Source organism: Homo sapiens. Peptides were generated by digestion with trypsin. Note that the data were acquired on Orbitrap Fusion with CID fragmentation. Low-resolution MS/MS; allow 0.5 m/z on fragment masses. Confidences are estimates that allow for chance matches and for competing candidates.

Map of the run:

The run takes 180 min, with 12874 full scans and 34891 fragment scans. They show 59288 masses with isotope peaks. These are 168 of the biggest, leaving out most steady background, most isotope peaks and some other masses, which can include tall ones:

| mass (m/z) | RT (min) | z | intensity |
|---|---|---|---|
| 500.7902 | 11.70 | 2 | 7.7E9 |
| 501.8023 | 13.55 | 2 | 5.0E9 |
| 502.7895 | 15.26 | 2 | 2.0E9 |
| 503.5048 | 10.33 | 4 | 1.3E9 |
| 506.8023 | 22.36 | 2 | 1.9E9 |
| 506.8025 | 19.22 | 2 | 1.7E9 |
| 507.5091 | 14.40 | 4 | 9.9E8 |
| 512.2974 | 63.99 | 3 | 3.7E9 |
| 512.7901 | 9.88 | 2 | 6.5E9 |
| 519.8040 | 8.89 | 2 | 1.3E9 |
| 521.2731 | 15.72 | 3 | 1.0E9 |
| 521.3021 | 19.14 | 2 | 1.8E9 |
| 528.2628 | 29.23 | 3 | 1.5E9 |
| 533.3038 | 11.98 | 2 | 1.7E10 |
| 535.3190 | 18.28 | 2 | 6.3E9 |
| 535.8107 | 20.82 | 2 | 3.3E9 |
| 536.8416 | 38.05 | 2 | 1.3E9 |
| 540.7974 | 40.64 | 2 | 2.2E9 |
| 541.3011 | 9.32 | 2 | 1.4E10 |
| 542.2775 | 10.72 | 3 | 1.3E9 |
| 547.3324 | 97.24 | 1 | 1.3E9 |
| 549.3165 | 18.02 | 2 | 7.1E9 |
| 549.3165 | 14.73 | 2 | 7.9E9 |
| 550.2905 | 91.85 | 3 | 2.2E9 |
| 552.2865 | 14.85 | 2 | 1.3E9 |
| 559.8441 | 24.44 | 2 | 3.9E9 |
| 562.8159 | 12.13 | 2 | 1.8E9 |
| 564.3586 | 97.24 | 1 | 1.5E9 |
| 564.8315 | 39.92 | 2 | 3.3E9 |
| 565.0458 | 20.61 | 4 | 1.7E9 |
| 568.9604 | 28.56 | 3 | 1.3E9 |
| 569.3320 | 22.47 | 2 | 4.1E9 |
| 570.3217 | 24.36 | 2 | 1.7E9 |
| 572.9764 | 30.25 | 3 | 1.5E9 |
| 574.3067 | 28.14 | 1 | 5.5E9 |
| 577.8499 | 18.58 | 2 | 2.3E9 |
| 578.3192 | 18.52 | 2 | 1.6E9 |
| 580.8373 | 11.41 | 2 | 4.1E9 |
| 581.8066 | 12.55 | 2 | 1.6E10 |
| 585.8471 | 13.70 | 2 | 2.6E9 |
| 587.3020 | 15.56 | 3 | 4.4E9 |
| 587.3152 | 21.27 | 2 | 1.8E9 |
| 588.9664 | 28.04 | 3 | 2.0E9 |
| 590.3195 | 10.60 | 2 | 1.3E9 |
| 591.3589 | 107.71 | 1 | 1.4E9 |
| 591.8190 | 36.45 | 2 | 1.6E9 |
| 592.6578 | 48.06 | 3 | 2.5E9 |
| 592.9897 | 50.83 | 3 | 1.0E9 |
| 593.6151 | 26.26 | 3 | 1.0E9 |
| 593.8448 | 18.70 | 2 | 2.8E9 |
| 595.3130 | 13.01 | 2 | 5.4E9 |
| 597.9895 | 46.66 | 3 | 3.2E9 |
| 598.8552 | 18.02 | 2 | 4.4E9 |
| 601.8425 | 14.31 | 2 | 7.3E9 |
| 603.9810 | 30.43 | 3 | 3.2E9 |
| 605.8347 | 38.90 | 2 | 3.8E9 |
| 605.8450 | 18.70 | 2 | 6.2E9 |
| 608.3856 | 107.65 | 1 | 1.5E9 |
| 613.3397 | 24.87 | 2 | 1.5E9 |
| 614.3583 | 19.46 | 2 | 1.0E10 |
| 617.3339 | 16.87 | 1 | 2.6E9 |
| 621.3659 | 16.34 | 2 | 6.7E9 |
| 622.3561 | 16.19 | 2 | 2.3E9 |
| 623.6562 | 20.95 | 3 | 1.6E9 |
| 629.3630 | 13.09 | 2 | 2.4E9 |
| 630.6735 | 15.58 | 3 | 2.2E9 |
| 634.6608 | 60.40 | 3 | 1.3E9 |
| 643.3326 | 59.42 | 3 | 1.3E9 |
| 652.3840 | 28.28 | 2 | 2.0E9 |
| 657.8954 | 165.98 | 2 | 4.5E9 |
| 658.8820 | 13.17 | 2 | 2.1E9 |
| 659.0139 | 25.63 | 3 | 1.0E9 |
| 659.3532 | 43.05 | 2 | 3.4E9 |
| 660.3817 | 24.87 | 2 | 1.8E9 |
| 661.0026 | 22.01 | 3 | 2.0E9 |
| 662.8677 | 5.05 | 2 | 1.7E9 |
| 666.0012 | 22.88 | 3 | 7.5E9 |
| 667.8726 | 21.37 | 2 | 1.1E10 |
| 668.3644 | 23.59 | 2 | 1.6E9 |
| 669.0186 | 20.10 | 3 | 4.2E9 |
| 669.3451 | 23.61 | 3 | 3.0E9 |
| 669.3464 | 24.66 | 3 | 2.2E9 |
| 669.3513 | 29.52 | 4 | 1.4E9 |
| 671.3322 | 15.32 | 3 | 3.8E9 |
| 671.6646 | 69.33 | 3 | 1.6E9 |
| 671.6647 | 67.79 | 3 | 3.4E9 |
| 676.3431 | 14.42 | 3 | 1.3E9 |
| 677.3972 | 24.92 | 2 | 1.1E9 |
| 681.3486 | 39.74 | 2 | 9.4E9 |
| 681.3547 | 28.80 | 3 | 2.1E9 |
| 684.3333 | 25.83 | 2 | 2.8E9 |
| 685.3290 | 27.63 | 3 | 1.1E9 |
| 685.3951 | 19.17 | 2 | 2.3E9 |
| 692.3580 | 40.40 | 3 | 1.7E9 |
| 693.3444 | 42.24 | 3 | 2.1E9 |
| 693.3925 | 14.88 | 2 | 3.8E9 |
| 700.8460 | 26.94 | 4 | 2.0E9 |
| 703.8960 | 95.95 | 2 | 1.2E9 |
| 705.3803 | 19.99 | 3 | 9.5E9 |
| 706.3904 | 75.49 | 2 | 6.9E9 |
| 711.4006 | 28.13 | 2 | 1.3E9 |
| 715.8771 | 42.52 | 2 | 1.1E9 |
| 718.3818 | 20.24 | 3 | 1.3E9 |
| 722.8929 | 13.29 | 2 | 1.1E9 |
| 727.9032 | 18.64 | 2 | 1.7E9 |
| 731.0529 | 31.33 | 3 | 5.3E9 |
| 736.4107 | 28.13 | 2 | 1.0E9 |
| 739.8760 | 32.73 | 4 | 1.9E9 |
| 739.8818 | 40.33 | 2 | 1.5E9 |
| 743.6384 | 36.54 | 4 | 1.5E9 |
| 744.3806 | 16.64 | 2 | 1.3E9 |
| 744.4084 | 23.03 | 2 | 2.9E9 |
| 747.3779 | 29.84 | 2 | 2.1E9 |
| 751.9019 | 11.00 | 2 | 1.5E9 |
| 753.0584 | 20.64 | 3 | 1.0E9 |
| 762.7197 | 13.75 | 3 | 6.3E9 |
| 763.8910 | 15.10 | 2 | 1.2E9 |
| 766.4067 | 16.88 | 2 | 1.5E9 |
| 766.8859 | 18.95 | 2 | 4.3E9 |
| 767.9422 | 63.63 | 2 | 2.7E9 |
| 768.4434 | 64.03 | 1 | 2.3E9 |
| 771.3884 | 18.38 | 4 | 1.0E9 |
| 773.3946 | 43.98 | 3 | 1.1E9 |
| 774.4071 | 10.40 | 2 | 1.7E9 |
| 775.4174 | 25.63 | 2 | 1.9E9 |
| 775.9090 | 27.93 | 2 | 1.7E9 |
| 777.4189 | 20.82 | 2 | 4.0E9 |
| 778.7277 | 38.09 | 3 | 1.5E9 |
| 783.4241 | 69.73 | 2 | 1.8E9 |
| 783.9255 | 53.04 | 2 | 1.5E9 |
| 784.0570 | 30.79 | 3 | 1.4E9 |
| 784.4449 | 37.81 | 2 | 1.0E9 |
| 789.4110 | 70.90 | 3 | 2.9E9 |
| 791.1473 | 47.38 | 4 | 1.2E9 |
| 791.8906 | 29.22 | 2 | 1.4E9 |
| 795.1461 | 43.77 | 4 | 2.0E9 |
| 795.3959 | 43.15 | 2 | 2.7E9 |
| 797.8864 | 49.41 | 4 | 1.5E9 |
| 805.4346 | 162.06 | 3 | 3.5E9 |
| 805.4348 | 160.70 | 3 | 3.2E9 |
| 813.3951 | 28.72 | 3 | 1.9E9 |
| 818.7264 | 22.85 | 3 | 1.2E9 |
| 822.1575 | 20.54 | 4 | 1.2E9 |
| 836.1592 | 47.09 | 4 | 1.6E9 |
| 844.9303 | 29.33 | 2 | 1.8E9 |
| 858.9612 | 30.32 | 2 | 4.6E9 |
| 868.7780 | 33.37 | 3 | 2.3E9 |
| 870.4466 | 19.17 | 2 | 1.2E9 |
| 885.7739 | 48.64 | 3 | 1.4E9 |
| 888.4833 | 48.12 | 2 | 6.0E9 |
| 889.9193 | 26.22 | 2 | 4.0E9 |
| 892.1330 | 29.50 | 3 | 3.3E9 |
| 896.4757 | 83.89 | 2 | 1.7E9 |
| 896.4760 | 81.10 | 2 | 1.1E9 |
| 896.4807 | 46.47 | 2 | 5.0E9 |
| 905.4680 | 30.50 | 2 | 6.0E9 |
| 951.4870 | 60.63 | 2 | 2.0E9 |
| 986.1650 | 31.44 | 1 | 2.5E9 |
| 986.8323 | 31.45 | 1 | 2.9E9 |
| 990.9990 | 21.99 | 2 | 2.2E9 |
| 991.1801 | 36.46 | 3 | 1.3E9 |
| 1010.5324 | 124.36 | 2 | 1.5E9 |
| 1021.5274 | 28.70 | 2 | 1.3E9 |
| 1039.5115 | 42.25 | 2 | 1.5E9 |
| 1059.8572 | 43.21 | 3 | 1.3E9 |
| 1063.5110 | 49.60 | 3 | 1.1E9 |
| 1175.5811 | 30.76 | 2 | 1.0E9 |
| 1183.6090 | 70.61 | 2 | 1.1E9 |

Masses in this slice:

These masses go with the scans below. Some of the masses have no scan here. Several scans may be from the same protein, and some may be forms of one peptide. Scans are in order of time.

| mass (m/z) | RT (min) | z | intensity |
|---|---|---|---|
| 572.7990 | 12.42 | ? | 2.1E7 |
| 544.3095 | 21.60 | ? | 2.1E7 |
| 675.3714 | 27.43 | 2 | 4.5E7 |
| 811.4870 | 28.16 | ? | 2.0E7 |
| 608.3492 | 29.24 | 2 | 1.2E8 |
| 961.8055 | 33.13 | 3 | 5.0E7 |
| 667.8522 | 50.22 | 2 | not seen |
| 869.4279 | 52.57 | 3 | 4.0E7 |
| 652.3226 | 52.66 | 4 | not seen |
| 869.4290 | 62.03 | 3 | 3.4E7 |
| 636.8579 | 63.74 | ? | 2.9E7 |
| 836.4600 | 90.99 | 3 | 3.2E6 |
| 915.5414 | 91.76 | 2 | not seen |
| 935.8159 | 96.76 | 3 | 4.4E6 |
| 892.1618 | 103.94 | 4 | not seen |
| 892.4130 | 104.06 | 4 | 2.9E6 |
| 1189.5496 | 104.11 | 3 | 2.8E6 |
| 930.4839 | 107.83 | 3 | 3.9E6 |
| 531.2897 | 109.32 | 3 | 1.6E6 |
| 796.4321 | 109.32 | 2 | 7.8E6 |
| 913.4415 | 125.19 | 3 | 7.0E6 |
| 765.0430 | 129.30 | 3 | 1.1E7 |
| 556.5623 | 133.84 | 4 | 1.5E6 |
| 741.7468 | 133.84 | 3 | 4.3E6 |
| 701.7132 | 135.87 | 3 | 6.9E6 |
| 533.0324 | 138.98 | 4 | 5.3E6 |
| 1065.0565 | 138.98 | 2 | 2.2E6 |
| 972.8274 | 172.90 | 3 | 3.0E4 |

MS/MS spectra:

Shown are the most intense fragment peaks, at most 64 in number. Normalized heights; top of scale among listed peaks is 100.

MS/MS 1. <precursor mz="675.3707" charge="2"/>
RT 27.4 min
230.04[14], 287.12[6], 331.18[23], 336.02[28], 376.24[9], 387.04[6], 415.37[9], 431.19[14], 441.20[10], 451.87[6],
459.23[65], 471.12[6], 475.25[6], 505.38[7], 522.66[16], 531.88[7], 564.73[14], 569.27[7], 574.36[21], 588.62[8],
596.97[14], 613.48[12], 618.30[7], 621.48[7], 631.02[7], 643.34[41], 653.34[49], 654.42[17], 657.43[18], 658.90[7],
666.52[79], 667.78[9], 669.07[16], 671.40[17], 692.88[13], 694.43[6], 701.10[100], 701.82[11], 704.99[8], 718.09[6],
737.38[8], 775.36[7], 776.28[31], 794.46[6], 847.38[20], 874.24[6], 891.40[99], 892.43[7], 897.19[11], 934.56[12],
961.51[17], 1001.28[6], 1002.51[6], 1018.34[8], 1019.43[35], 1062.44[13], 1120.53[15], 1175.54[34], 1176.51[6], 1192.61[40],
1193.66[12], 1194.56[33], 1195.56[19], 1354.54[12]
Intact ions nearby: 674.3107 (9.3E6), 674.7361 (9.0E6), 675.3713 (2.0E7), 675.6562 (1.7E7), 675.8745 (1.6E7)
Peak assignments:
574.36  y5
737.38  y6
794.46  y7
891.40  y8
1019.43  y9
331.18  b1
459.23  b2
613.48  b4
776.28  b5
847.38  b6
961.51  b7
1062.44  b8
1175.54  b9
441.20  b2-H2O
431.19  a2
666.52  prec-H2O²⁺
892.43  y8 isotope
1176.51  b9 isotope
Assignment: [TMT6plex]-TQPGYANTLR - confident, 99%
Source protein: Solute carrier family 25 member 3 (SLC25A3, Q00325)

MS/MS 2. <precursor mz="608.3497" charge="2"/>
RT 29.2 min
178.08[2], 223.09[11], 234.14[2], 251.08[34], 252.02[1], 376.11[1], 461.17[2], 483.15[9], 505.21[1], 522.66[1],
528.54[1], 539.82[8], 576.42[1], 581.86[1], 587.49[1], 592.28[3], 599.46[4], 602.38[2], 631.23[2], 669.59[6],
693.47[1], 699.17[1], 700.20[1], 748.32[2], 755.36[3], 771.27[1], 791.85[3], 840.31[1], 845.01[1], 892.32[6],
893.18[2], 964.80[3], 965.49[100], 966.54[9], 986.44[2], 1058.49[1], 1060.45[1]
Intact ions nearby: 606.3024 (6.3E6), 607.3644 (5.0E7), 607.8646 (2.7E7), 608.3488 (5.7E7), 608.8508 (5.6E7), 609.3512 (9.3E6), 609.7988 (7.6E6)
Peak assignments:
505.21  y2
592.28  y3
755.36  y4
965.49  y6
483.15  y6²⁺
539.82  y7²⁺
251.08  b2
223.09  a2
599.46  prec-H2O²⁺
966.54  y6 isotope
Assignment: HLPIYSEK[TMT6plex] - confident, 99%
Source protein: Myosin-11 (MYH11, P35749)

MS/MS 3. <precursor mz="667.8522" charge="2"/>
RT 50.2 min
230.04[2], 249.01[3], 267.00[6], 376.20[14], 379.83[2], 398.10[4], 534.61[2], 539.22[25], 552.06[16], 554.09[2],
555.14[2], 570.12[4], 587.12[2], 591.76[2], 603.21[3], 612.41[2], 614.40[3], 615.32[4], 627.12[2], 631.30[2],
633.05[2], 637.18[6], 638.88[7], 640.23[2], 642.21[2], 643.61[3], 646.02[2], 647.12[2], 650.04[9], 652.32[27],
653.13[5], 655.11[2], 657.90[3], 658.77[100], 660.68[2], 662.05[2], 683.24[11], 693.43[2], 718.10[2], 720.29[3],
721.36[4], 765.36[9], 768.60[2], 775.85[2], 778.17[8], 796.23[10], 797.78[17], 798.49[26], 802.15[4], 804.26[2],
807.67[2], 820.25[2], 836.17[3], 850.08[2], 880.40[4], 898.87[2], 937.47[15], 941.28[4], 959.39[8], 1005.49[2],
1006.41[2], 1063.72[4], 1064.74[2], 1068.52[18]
Peak assignments:
376.20  y1
539.22  y2
652.32  y3
765.36  y4
880.40  y5
937.47  y6
1068.52  y7
603.21  y8²⁺
267.00  b2
398.10  b3
570.12  b5
683.24  b6
796.23  b7
959.39  b8
249.01  b2-H2O
552.06  b5-H2O
778.17  b7-H2O
941.28  b8-H2O
658.77  prec-H2O²⁺
653.13  y3 isotope
Assignment: EHMGDILYK[TMT6plex] - confident, 99%
Source protein: V-type proton ATPase catalytic subunit A (ATP6V1A, P38606)

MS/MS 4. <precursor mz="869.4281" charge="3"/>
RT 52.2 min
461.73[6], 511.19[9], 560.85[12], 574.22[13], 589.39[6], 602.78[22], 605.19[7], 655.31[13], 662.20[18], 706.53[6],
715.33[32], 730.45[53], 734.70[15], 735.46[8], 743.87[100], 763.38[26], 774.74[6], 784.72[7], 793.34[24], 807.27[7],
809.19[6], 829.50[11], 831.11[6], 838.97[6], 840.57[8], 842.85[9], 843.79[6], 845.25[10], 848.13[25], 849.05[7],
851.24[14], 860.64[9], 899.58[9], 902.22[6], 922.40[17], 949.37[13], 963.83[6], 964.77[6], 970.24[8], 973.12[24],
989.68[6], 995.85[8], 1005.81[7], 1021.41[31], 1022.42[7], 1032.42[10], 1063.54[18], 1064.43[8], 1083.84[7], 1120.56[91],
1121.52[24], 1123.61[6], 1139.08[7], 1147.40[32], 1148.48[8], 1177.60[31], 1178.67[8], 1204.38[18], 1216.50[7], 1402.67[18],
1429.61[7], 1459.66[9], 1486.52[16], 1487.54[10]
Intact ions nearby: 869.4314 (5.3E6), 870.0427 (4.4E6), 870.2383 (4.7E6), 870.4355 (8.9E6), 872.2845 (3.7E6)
Peak assignments:
605.19  y5
662.20  y6
763.38  y7
949.37  y9
1147.40  y11
574.22  y11²⁺
1204.38  y12
602.78  y12²⁺
1429.61  y14
715.33  y14²⁺
1486.52  y15
743.87  y15²⁺
793.34  y16²⁺
842.85  y17²⁺
655.31  b5
1021.41  b9
511.19  b9²⁺
1120.56  b10
560.85  b10²⁺
1177.60  b11
1402.67  b13
1459.66  b14
730.45  b14²⁺
829.50  b16²⁺
973.12  b19²⁺
1123.61  b22²⁺
1216.50  b24²⁺
1032.42  y10-H2O
734.70  y15-H2O²⁺
995.85  y21-H2O²⁺
963.83  b19-H2O²⁺
922.40  b8 or b18²⁺
1022.42  b9 isotope
1121.52  b10 isotope
1148.48  y11 isotope
1178.67  b11 isotope
1487.54  y15 isotope
Assignment: [TMT6plex]-TGPP[Oxidation]GPP[Oxidation]GVVGPQGPTGETGPM[Oxidation]GER - doubtful, 25% / [TMT6plex]-TGPP[Oxidation]GPP[Oxidation]GVVGPQGPTGETGP[Oxidation]MGER - doubtful, 10%
The doubt is over which residue is modified.
Source protein: Collagen alpha-1(V) chain (COL5A1, P20908), if the peptide is right

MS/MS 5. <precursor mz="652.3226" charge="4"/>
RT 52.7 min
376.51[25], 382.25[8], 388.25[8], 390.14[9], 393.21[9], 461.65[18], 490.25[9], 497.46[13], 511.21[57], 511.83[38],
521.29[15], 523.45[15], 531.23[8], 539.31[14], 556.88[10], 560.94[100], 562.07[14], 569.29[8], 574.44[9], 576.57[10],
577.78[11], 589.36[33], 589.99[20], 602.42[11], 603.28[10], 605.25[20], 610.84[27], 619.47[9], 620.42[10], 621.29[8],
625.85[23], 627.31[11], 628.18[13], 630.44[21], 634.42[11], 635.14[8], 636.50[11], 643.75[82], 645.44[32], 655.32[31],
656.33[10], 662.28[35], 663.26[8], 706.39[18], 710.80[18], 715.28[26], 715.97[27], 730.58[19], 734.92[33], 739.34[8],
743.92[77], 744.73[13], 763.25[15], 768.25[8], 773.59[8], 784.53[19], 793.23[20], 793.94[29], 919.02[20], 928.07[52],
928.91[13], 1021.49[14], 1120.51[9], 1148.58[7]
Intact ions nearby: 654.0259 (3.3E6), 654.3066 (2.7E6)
Peak assignments:
605.25  y5
662.28  y6
763.25  y7
382.25  y7²⁺
574.44  y11²⁺
715.28  y14²⁺
743.92  y15²⁺
793.23  y16²⁺
928.07  y19²⁺
388.25  b2
655.32  b5
1021.49  b9
1120.51  b10
560.94  b10²⁺
589.36  b11²⁺
730.58  b14²⁺
656.33  b5 isotope
663.26  y6 isotope
Assignment: [TMT6plex]-TGPP[Oxidation]GPP[Oxidation]GVVGPQGPTGETGPM[Oxidation]GER - doubtful, 30% / [TMT6plex]-TGPP[Oxidation]GPP[Oxidation]GVVGPQGPTGETGP[Oxidation]MGER - doubtful, 5%
The doubt is over which residue is modified.
Source protein: Collagen alpha-1(V) chain (COL5A1, P20908), if the peptide is right

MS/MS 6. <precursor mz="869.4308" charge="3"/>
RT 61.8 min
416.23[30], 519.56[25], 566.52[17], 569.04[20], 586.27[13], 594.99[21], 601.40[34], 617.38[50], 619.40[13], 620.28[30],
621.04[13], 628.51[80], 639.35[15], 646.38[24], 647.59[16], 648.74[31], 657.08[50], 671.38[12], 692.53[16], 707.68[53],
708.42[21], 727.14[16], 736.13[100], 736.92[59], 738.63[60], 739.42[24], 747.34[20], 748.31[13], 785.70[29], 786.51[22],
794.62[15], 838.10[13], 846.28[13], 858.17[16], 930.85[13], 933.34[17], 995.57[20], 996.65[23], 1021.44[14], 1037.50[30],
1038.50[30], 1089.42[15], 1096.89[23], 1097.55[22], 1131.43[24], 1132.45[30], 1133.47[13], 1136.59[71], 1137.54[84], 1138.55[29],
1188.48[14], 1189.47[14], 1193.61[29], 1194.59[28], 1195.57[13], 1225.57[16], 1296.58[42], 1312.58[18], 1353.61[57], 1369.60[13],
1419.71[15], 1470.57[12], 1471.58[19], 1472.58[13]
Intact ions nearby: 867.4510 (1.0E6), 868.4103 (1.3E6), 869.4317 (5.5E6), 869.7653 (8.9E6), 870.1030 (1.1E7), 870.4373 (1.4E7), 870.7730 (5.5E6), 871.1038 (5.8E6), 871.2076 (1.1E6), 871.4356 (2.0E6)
Peak assignments:
646.38  y6
747.34  y7
933.34  y9
1131.43  y11
566.52  y11²⁺
1188.48  y12
594.99  y12²⁺
707.68  y14²⁺
1470.57  y15
736.13  y15²⁺
785.70  y16²⁺
671.38  b5
1037.50  b9
1136.59  b10
1193.61  b11
738.63  b14²⁺
930.85  b18²⁺
Assignment: [TMT6plex]-TGP[Oxidation]P[Oxidation]GPP[Oxidation]GVVGPQGPTGETGPMGER - doubtful, 30%
Source protein: Collagen alpha-1(V) chain (COL5A1, P20908), if the peptide is right

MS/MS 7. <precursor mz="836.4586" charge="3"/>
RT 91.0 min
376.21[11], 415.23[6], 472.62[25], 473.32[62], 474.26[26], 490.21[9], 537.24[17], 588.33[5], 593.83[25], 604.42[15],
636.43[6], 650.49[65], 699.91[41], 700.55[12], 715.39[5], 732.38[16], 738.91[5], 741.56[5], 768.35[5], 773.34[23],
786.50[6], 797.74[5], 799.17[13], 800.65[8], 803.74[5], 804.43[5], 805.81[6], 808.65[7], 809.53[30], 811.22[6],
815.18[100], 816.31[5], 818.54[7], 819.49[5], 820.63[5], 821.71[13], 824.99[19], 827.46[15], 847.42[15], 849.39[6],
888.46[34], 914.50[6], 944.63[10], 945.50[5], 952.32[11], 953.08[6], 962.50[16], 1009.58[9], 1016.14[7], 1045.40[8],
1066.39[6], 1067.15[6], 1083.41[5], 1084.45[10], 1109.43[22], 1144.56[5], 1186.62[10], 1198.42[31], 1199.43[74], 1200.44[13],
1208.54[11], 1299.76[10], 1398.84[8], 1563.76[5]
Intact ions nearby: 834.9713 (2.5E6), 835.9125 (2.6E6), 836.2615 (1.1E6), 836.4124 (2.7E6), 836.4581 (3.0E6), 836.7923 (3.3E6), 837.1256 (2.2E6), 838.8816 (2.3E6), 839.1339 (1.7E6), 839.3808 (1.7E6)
Peak assignments:
376.21  y1
490.21  y2
604.42  y3
732.38  y4
847.42  y5
962.50  y6
1109.43  y7
1208.54  y8
1563.76  y11
700.55  b2
944.63  b4
537.24  b5²⁺
1186.62  b6
593.83  b6²⁺
1299.76  b7
650.49  b7²⁺
1398.84  b8
699.91  b8²⁺
888.46  b11²⁺
1009.58  b13²⁺
1066.39  b14²⁺
715.39  y4-NH3
773.34  b9²⁺ or y11-H2O²⁺
Assignment: [TMT6plex]-K[TMT6plex]LEDEILVM[Oxidation]DDQNNK[TMT6plex] - confident, 99%
Source protein: Myosin-11 (MYH11, P35749)

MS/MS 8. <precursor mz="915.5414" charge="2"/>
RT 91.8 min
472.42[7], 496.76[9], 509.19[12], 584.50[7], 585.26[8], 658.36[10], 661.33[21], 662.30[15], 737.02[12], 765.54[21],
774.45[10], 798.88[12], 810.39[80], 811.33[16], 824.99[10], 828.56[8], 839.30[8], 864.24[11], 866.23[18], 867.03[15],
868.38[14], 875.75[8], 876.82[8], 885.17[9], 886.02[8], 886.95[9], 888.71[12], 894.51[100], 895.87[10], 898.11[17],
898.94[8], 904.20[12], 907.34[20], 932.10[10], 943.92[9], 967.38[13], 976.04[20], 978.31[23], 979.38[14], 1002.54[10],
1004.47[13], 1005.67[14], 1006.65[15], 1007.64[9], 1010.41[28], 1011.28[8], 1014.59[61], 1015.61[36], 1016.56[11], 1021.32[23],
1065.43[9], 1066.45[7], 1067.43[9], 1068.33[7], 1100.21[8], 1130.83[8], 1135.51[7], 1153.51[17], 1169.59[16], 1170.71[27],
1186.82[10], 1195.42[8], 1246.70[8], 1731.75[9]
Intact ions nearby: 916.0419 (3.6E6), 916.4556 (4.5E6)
Peak assignments:
661.33  y3
1004.47  y6
472.42  b2
585.26  b3
1169.59  b8
Assignment: [TMT6plex]-EILLQVEDERK[TMT6plex] - tentative, 60%
Source protein: Myosin-11 (MYH11, P35749), if the peptide is right

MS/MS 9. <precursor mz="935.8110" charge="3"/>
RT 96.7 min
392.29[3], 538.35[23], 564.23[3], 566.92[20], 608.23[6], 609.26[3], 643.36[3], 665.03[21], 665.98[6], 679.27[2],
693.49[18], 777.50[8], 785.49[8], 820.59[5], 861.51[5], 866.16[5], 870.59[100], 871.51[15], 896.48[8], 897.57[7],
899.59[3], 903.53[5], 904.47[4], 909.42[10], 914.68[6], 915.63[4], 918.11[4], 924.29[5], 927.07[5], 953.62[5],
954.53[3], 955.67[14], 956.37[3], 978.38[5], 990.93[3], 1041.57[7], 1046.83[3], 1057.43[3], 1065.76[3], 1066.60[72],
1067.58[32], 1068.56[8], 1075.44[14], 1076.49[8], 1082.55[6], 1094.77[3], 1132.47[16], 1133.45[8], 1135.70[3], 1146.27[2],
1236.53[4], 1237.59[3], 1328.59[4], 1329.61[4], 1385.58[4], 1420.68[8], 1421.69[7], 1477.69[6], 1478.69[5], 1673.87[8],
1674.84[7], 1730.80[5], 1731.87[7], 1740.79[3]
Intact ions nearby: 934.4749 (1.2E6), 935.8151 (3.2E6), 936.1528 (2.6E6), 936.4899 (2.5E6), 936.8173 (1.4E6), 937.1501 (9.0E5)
Peak assignments: nothing assigned
Assignment: unidentified

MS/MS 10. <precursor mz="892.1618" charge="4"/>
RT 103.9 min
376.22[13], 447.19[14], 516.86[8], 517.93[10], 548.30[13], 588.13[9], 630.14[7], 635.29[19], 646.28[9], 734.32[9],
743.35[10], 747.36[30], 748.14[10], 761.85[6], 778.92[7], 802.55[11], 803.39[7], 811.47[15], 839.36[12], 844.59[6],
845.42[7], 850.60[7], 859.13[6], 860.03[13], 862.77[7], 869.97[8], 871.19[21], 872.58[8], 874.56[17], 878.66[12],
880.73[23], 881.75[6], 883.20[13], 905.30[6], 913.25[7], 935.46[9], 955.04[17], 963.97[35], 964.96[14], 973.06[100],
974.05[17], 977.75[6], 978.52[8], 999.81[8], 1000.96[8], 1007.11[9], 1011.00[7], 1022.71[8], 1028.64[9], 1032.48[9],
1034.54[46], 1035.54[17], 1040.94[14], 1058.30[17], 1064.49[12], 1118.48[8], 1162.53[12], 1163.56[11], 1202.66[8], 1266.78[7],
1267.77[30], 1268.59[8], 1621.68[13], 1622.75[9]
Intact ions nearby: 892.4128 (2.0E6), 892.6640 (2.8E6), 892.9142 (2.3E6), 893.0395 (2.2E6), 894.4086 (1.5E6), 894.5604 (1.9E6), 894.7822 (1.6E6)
Peak assignments:
376.22  y1
447.19  y2
548.30  y3
635.29  y4
1032.48  y8
516.86  y8²⁺
778.92  y12²⁺
859.13  y13²⁺
973.06  y15²⁺
1202.66  y19²⁺
1266.78  y20²⁺
734.32  b4
1034.54  b7
517.93  b7²⁺
1162.53  b8
646.28  b9²⁺
747.36  b11²⁺
1621.68  b12
811.47  b12²⁺
860.03  b13²⁺
1267.77  b19²⁺
963.97  y15-H2O²⁺
935.46  y7 or b6
1035.54  b7 isotope
1163.56  b8 isotope
1622.75  b12 isotope
Assignment: [TMT6plex]-VYELSNVQEDSQPMC[Carbamidomethyl]YSNC[Carbamidomethyl]PDGQSTAK[TMT6plex] - fairly confident, 90%
Source protein: Intercellular adhesion molecule 1 (ICAM1, P05362)

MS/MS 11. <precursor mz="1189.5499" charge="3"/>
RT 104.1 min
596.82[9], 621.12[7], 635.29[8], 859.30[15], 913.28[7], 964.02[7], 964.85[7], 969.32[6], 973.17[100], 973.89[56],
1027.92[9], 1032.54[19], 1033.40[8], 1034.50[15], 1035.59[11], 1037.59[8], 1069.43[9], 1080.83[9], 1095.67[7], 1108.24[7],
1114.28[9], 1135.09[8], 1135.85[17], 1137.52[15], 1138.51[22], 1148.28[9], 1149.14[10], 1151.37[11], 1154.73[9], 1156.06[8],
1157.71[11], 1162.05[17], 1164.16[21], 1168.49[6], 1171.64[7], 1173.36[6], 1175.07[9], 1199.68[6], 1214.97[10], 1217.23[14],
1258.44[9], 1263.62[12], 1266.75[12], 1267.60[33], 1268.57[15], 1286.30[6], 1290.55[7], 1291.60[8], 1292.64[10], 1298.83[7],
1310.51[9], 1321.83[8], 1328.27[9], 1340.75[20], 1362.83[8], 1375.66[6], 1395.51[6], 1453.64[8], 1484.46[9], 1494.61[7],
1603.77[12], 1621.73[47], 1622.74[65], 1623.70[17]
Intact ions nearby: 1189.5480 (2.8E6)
Peak assignments:
635.29  y4
1032.54  y8
596.82  y9²⁺
859.30  y13²⁺
973.17  y15²⁺
1080.83  y17²⁺
1266.75  y20²⁺
621.12  b3
1034.50  b7
1291.60  b9
1621.73  b12
1267.60  b19²⁺
1375.66  y11-H2O
964.02  y15-H2O²⁺
1027.92  y16-H2O²⁺
1603.77  b12-H2O
1263.62  a9
1033.40  y8 isotope
1035.59  b7 isotope
Assignment: [TMT6plex]-VYELSNVQEDSQPMC[Carbamidomethyl]YSNC[Carbamidomethyl]PDGQSTAK[TMT6plex] picked at isotope +1 - leaning, 75% / [TMT6plex]-VYELSNVQEDSQPMC[Carbamidomethyl]YSN[Deamidated]C[Carbamidomethyl]PDGQSTAK[TMT6plex] - doubtful, 10%
The 1 Da shift has two readings: isotope or deamidation.
Source protein: Intercellular adhesion molecule 1 (ICAM1, P05362)

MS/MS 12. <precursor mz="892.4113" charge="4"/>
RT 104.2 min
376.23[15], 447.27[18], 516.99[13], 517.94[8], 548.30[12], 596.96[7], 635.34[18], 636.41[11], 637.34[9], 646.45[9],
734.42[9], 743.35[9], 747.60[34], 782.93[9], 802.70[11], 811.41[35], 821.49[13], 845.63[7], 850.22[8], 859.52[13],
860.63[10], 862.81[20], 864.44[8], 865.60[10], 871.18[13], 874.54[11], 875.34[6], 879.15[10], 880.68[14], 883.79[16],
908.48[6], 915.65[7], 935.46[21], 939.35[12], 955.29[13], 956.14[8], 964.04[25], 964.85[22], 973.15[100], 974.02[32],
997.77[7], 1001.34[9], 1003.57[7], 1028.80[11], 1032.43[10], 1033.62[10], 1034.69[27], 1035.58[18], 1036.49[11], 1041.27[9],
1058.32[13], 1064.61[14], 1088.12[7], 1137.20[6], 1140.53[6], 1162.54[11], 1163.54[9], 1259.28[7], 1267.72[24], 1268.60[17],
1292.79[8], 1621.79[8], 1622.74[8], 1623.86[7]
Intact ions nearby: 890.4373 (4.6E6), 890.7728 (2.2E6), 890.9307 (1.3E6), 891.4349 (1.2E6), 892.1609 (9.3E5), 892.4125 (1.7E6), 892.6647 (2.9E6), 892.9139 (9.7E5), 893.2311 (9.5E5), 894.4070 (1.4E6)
Peak assignments:
376.23  y1
447.27  y2
548.30  y3
635.34  y4
1032.43  y8
516.99  y8²⁺
596.96  y9²⁺
973.15  y15²⁺
734.42  b4
821.49  b5
1162.54  b8
646.45  b9²⁺
747.60  b11²⁺
1621.79  b12
811.41  b12²⁺
1267.72  b19²⁺
964.04  y15-H2O²⁺
935.46  y7 or b6
1163.54  b8 isotope
1622.74  b12 isotope
Assignment: [TMT6plex]-VYELSNVQEDSQPMC[Carbamidomethyl]YSNC[Carbamidomethyl]PDGQSTAK[TMT6plex] picked at isotope +1 - leaning, 65% / [TMT6plex]-VYELSNVQEDSQPMC[Carbamidomethyl]YSNC[Carbamidomethyl]PDGQ[Deamidated]STAK[TMT6plex] - doubtful, 10% / [TMT6plex]-VYELSNVQEDSQPMC[Carbamidomethyl]YSN[Deamidated]C[Carbamidomethyl]PDGQSTAK[TMT6plex] - doubtful, 10%
Source protein: Intercellular adhesion molecule 1 (ICAM1, P05362)

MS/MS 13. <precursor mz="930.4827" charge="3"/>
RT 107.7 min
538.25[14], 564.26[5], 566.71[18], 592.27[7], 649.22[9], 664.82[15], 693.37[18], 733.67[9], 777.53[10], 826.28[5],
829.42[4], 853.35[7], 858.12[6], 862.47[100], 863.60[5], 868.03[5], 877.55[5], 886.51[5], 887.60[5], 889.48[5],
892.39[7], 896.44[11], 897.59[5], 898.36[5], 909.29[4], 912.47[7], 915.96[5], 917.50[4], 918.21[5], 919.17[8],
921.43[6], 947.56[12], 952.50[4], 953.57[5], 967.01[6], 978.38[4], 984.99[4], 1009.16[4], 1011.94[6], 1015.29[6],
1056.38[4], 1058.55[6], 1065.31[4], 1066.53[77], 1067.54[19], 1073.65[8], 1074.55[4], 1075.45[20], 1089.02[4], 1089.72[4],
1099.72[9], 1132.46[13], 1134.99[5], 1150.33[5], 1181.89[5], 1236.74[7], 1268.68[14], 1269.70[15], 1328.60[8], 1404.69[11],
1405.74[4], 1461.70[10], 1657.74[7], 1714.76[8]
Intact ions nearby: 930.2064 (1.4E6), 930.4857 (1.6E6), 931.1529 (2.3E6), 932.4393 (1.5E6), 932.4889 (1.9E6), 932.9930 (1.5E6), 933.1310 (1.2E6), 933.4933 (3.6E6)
Peak assignments:
1075.45  y8
538.25  y8²⁺
1132.46  y9
566.71  y9²⁺
1328.60  y11
664.82  y11²⁺
693.37  y12²⁺
777.53  y14²⁺
862.47  y16²⁺
919.17  y17²⁺
947.56  y18²⁺
896.44  b7
953.57  b8
1066.53  b9
1236.74  b11
1404.69  b13
1461.70  b14
1657.74  b16
829.42  b16²⁺
1714.76  b17
858.12  b17²⁺
853.35  y16-H2O²⁺
897.59  b7 isotope
1067.54  b9 isotope
1405.74  b13 isotope
Assignment: [TMT6plex]-DGLQGPVGLP[Oxidation]GPAGPVGP[Oxidation]P[Oxidation]GEDGDK[TMT6plex] - tentative, 40%
Source protein: Collagen alpha-1(V) chain (COL5A1, P20908), if the peptide is right

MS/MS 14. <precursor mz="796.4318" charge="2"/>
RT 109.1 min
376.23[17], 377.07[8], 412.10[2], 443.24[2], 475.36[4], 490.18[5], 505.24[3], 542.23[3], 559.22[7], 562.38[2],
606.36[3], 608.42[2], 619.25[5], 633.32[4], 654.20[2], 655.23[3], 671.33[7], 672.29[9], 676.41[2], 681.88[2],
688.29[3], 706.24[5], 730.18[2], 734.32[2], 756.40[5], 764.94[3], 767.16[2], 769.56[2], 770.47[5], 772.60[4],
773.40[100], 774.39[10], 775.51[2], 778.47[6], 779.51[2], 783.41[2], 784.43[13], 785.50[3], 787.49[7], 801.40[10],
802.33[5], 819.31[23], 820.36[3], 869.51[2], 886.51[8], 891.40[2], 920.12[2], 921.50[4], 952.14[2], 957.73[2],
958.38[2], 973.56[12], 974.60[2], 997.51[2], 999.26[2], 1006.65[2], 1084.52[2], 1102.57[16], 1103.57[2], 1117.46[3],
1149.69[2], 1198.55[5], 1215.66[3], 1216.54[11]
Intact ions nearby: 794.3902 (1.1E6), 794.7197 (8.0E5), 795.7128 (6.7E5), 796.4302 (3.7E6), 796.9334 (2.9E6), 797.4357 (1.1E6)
Peak assignments:
376.23  y1
475.36  y2
562.38  y3
676.41  y4
773.40  y5
886.51  y6
973.56  y7
1102.57  y8
1215.66  y9
681.88  y10²⁺
377.07  b3
490.18  b4
619.25  b5
706.24  b6
819.31  b7
1117.46  b10
1216.54  b11
756.40  y5-NH3
869.51  y6-NH3
1084.52  y8-H2O
688.29  b6-H2O
801.40  b7-H2O
774.39  y5 isotope
820.36  b7 isotope
974.60  y7 isotope
1103.57  y8 isotope
Assignment: NDFIESLPNSVK[TMT6plex] - confident, 99%
Source protein: Nucleosome assembly protein 1-like 5 (NAP1L5, Q96NT1)

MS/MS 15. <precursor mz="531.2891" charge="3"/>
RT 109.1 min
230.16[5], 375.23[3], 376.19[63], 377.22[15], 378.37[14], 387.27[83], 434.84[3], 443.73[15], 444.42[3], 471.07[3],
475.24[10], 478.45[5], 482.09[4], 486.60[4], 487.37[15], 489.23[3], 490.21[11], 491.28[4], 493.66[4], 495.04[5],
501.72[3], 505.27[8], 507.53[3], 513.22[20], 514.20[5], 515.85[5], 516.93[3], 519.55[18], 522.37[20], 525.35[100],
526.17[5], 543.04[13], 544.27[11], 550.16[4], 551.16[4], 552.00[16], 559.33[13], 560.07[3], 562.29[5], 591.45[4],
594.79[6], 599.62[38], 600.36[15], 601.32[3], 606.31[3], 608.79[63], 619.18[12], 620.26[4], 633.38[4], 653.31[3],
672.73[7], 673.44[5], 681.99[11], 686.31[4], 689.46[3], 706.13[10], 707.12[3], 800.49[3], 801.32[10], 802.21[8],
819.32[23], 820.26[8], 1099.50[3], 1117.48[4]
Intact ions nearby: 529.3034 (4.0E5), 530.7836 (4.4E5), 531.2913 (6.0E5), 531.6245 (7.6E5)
The same neutral mass as scan 14, in a different charge state and at about the same time. The peaks in common include scan 14's b5, b6, b7, b10, y1, y2, y3 and y10²⁺.
Peak assignments:
376.19  y1
475.24  y2
562.29  y3
387.27  y5²⁺
443.73  y6²⁺
487.37  y7²⁺
552.00  y8²⁺
681.99  y10²⁺
490.21  b4
619.18  b5
706.13  b6
819.32  b7
515.85  b9²⁺
1117.48  b10
559.33  b10²⁺
801.32  b7-H2O
550.16  b10-H2O²⁺
599.62  b11-H2O²⁺ or y9-H2O²⁺
608.79  b11²⁺ or y9²⁺
525.35  prec-H2O³⁺
377.22  y1 isotope
491.28  b4 isotope
620.26  b5 isotope
707.12  b6 isotope
820.26  b7 isotope
Assignment: NDFIESLPNSVK[TMT6plex] - confident, 99%
Source protein: Nucleosome assembly protein 1-like 5 (NAP1L5, Q96NT1)

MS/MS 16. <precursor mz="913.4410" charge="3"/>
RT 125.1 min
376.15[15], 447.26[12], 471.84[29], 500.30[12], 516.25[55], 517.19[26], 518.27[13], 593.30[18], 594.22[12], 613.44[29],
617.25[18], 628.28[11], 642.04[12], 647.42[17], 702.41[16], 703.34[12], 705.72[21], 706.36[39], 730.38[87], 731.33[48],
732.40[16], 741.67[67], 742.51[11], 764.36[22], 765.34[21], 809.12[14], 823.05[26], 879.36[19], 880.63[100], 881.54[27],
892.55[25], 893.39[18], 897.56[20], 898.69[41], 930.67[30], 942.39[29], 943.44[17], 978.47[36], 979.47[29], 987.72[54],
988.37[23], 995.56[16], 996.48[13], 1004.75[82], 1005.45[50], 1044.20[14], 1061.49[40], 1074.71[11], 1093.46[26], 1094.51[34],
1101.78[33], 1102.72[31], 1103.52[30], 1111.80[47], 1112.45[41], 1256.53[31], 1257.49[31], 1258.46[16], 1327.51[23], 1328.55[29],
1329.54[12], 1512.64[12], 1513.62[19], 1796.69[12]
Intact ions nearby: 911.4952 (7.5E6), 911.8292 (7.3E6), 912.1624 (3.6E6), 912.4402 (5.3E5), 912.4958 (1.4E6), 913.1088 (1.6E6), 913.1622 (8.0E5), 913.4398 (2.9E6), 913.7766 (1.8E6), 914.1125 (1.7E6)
Peak assignments:
516.25  y4
617.25  y5
764.36  y6
879.36  y7
978.47  y8
1093.46  y9
1256.53  y10
1327.51  y11
1513.62  y13
1796.69  y16
898.69  y16²⁺
1004.75  y18²⁺
593.30  b3
730.38  b4
942.39  b6
471.84  b6²⁺
500.30  b7²⁺
613.44  b9²⁺
642.04  b10²⁺
706.36  b11²⁺
741.67  b12²⁺
880.63  b14²⁺
930.67  b15²⁺
987.72  b16²⁺
1061.49  b17²⁺
1111.80  b18²⁺
702.41  a4
731.33  b4 isotope
943.44  b6 isotope
Assignment: [TMT6plex]-VTYHPDGPEGQ[Deamidated]AYDVDFTPPFR - tentative, 55% / [TMT6plex]-VTYHPDGPEGQAYDVDFTPPFR picked at isotope +1 - tentative, 40%
The 1 Da shift has two readings: isotope or deamidation.
Source protein: Lysine--tRNA ligase (KARS1, Q15046)

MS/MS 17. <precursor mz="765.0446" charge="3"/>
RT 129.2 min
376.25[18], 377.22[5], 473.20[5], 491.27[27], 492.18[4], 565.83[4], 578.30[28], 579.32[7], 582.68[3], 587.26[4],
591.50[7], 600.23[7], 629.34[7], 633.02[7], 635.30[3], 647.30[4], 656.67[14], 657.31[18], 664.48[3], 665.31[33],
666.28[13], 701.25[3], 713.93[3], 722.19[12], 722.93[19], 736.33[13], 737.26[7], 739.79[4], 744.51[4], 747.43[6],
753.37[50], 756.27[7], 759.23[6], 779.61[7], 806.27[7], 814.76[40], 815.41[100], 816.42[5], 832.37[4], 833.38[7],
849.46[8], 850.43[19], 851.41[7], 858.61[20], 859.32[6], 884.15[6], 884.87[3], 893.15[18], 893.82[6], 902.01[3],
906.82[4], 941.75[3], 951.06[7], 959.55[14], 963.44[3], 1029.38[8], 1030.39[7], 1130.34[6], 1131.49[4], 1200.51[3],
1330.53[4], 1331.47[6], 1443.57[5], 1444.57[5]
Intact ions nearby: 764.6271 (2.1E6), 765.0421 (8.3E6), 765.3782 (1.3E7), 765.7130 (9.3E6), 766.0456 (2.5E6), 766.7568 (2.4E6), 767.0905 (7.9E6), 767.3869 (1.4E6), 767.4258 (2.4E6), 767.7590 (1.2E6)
Peak assignments:
376.25  y1
491.27  y2
578.30  y3
665.31  y4
736.33  y5
850.43  y6
963.44  y7
633.02  y10²⁺
587.26  b5
701.25  b6
1029.38  b9
565.83  b10²⁺
1330.53  b12
1443.57  b13
722.19  b13²⁺
814.76  b15²⁺
858.61  b16²⁺
647.30  y4-H2O
832.37  y6-H2O
833.38  y6-NH3
600.23  b11-H2O²⁺
656.67  b12-H2O²⁺
893.15  b17-H2O²⁺
492.18  y2 isotope
579.32  y3 isotope
666.28  y4 isotope
737.26  y5 isotope
851.41  y6 isotope
1444.57  b13 isotope
Assignment: NM[Oxidation]DPLNDNVTSLLNASSDK[TMT6plex] - fairly confident, 85% / NMDP[Oxidation]LNDNVTSLLNASSDK[TMT6plex] - doubtful, 15%
The doubt is over which residue is modified.
Source protein: Myosin-11 (MYH11, P35749)

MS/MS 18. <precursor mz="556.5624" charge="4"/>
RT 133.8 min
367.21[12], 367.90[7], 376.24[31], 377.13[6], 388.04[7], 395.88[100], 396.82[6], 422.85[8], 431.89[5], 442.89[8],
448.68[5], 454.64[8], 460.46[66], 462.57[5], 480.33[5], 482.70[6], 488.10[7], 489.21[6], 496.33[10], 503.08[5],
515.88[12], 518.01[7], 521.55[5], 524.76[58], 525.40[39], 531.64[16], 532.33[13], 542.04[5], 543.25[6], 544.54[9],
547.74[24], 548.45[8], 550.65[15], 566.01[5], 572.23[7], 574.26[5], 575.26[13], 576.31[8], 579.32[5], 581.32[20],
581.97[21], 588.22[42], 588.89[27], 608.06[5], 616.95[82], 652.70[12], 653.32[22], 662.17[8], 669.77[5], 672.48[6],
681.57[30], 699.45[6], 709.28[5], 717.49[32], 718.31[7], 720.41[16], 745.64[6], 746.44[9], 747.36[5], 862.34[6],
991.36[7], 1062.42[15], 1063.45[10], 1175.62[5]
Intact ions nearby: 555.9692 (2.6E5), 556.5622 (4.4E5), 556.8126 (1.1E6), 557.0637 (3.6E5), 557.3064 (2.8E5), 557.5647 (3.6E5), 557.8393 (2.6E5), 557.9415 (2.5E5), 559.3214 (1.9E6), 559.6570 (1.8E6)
Peak assignments:
376.24  y1
367.21  y2²⁺
395.88  y3²⁺
460.46  y4²⁺
524.76  y5²⁺
581.32  y6²⁺
616.95  y7²⁺
681.57  y8²⁺
550.65  y11³⁺
575.26  b5
662.17  b6
862.34  b8
431.89  b8²⁺
991.36  b9
496.33  b9²⁺
1062.42  b10
531.64  b10²⁺
1175.62  b11
588.22  b11²⁺
653.32  b12²⁺
717.49  b13²⁺
422.85  b8-H2O²⁺
377.13  y1 isotope
1063.45  b10 isotope
Assignment: LQDFASTVEALEEGK[TMT6plex]K[TMT6plex] - confident, 99%
Source protein: Myosin-11 (MYH11, P35749)

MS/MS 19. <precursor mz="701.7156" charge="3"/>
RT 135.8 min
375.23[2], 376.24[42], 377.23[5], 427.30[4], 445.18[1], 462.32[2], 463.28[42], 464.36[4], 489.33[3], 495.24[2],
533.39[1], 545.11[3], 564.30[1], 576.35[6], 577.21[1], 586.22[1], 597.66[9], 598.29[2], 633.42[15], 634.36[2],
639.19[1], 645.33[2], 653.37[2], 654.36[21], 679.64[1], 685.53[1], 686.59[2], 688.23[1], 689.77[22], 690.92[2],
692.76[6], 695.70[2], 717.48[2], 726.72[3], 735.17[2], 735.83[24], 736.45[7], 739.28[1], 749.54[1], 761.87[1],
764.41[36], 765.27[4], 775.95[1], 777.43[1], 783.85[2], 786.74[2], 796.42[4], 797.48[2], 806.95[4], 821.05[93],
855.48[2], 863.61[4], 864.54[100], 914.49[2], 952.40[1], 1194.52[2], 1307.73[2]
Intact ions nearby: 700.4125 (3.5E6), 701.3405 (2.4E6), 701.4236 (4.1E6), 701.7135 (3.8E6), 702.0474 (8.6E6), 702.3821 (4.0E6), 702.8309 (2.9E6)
Peak assignments:
376.24  y1
463.28  y2
633.42  y4
796.42  y5
1194.52  b8
597.66  b8²⁺
654.36  b9²⁺
735.83  b10²⁺
764.41  b11²⁺
821.05  b12²⁺
864.54  b13²⁺
645.33  b9-H2O²⁺
377.23  y1 isotope
464.36  y2 isotope
634.36  y4 isotope
797.48  y5 isotope
Assignment: [TMT6plex]-EATEYEIELYGISK[TMT6plex] - confident, 99%
Source protein: Tenascin (TNC, P24821)

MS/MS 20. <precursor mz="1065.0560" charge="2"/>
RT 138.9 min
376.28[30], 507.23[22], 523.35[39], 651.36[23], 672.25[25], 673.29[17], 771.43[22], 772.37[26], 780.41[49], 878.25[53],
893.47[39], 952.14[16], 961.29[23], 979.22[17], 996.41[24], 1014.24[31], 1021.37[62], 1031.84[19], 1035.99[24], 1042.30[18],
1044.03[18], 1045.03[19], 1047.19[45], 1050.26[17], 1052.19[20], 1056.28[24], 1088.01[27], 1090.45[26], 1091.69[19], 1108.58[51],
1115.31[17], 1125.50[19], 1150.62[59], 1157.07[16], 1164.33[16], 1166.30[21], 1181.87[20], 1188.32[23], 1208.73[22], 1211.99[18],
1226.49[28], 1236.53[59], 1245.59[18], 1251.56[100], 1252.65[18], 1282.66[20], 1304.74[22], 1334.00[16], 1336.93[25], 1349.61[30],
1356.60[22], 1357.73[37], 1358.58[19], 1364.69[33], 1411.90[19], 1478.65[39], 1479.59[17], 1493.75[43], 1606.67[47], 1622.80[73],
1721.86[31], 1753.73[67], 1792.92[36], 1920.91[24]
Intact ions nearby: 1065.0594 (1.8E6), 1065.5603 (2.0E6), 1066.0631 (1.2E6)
Peak assignments:
376.28  y1
523.35  y2
651.36  y3
780.41  y4
893.47  y5
1021.37  y6
1150.62  y7
1251.56  y8
1364.69  y9
1493.75  y10
1622.80  y11
1721.86  y12
1792.92  y13
1920.91  y14
996.41  y15²⁺
507.23  b5
878.25  b8
1108.58  b10
1236.53  b11
1349.61  b12
1478.65  b13
1606.67  b14
1753.73  b15
952.14  y14-H2O²⁺
1090.45  b10-H2O
961.29  y14²⁺ or b9-H2O
1056.28  prec-H2O²⁺
1252.65  y8 isotope
1479.59  b13 isotope
Assignment: HAQAVEELTEQLEQFK[TMT6plex] - confident, 99%
Source protein: Myosin-11 (MYH11, P35749)

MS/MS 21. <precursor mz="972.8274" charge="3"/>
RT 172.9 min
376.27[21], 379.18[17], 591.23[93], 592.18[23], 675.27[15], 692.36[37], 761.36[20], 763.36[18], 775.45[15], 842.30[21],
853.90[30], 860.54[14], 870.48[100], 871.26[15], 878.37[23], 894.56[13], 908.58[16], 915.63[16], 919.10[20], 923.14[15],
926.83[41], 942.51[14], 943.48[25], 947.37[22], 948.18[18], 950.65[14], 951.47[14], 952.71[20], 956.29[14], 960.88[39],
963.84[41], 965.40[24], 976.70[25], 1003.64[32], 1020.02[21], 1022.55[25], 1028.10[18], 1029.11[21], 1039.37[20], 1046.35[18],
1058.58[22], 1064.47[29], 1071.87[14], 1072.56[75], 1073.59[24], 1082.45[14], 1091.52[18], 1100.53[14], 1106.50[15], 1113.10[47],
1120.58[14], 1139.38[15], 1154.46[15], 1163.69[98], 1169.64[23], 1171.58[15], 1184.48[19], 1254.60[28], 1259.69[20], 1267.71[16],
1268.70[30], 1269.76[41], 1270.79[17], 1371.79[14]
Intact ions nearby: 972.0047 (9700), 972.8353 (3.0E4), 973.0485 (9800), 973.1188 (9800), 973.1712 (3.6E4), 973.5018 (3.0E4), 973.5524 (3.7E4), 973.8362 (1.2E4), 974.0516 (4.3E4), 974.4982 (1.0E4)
Peak assignments:
379.18  y3
591.23  y5
692.36  y6
763.36  y7
878.37  y8
965.40  y9
1064.47  y10
923.14  y17²⁺
943.48  b7
1072.56  b8
1169.64  b9
870.48  b14²⁺
926.83  b15²⁺
976.70  b16²⁺
1020.02  b17²⁺
1113.10  b19²⁺
1163.69  b20²⁺
1269.76  b22²⁺
1371.79  b24²⁺
675.27  y6-NH3
947.37  y9-H2O
592.18  y5 isotope
1073.59  b8 isotope
Assignment: [TMT6plex]-AEIVTEAEPEVDNLLVSDATPDGFR - fairly confident, 90%
Source protein: Tenascin (TNC, P24821)

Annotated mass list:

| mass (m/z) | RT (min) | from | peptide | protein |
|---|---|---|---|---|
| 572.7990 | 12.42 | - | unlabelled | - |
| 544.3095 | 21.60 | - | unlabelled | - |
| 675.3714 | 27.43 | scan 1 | [TMT6plex]-TQPGYANTLR | SLC25A3 |
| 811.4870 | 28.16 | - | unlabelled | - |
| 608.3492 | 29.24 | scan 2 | HLPIYSEK[TMT6plex] | MYH11 |
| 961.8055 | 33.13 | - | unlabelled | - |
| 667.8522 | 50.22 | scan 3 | EHMGDILYK[TMT6plex] | ATP6V1A |
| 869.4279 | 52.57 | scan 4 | [TMT6plex]-TGPP[Oxidation]GPP[Oxidation]GVVGPQGPTGETGPM[Oxidation]GER (only a guess) | COL5A1, if the peptide is right |
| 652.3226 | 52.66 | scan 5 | [TMT6plex]-TGPP[Oxidation]GPP[Oxidation]GVVGPQGPTGETGPM[Oxidation]GER (only a guess) | COL5A1, if the peptide is right |
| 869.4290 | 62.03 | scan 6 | [TMT6plex]-TGP[Oxidation]P[Oxidation]GPP[Oxidation]GVVGPQGPTGETGPMGER (only a guess) | COL5A1, if the peptide is right |
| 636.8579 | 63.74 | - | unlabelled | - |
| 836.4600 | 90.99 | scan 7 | [TMT6plex]-K[TMT6plex]LEDEILVM[Oxidation]DDQNNK[TMT6plex] | MYH11 |
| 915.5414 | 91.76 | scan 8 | [TMT6plex]-EILLQVEDERK[TMT6plex] (uncertain) | MYH11, if the peptide is right |
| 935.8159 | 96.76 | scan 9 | unlabelled | - |
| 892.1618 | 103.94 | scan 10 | [TMT6plex]-VYELSNVQEDSQPMC[Carbamidomethyl]YSNC[Carbamidomethyl]PDGQSTAK[TMT6plex] | ICAM1 |
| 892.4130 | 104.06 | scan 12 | [TMT6plex]-VYELSNVQEDSQPMC[Carbamidomethyl]YSNC[Carbamidomethyl]PDGQSTAK[TMT6plex] picked at isotope +1 (modification uncertain) | ICAM1 |
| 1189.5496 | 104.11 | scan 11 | [TMT6plex]-VYELSNVQEDSQPMC[Carbamidomethyl]YSNC[Carbamidomethyl]PDGQSTAK[TMT6plex] picked at isotope +1 (uncertain) | ICAM1 |
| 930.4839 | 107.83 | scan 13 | [TMT6plex]-DGLQGPVGLP[Oxidation]GPAGPVGP[Oxidation]P[Oxidation]GEDGDK[TMT6plex] (only a guess) | COL5A1, if the peptide is right |
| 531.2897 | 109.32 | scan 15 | NDFIESLPNSVK[TMT6plex] | NAP1L5 |
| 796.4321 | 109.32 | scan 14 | NDFIESLPNSVK[TMT6plex] | NAP1L5 |
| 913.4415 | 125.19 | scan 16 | [TMT6plex]-VTYHPDGPEGQ[Deamidated]AYDVDFTPPFR (uncertain) | KARS1 |
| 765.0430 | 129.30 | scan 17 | NM[Oxidation]DPLNDNVTSLLNASSDK[TMT6plex] (site uncertain) | MYH11 |
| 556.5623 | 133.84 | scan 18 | LQDFASTVEALEEGK[TMT6plex]K[TMT6plex] | MYH11 |
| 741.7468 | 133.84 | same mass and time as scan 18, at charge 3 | LQDFASTVEALEEGK[TMT6plex]K[TMT6plex] | MYH11 |
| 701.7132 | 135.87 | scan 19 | [TMT6plex]-EATEYEIELYGISK[TMT6plex] | TNC |
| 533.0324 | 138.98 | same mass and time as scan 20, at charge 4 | HAQAVEELTEQLEQFK[TMT6plex] | MYH11 |
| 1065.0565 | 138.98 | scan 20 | HAQAVEELTEQLEQFK[TMT6plex] | MYH11 |
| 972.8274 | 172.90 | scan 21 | [TMT6plex]-AEIVTEAEPEVDNLLVSDATPDGFR | TNC |

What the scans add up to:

- Scans 2, 7, 17, 18 and 20: 5 peptides of Myosin-11 (MYH11, P35749). These scans cover residues 130-137, 595-613, 982-996, 1201-1216 and 1380-1395 of its 1972 residues. Scan 8 may belong here too.
- Scans 19 and 21: 2 peptides of Tenascin (TNC, P24821). These scans cover residues 1613-1637 and 1682-1695 of its 2201 residues.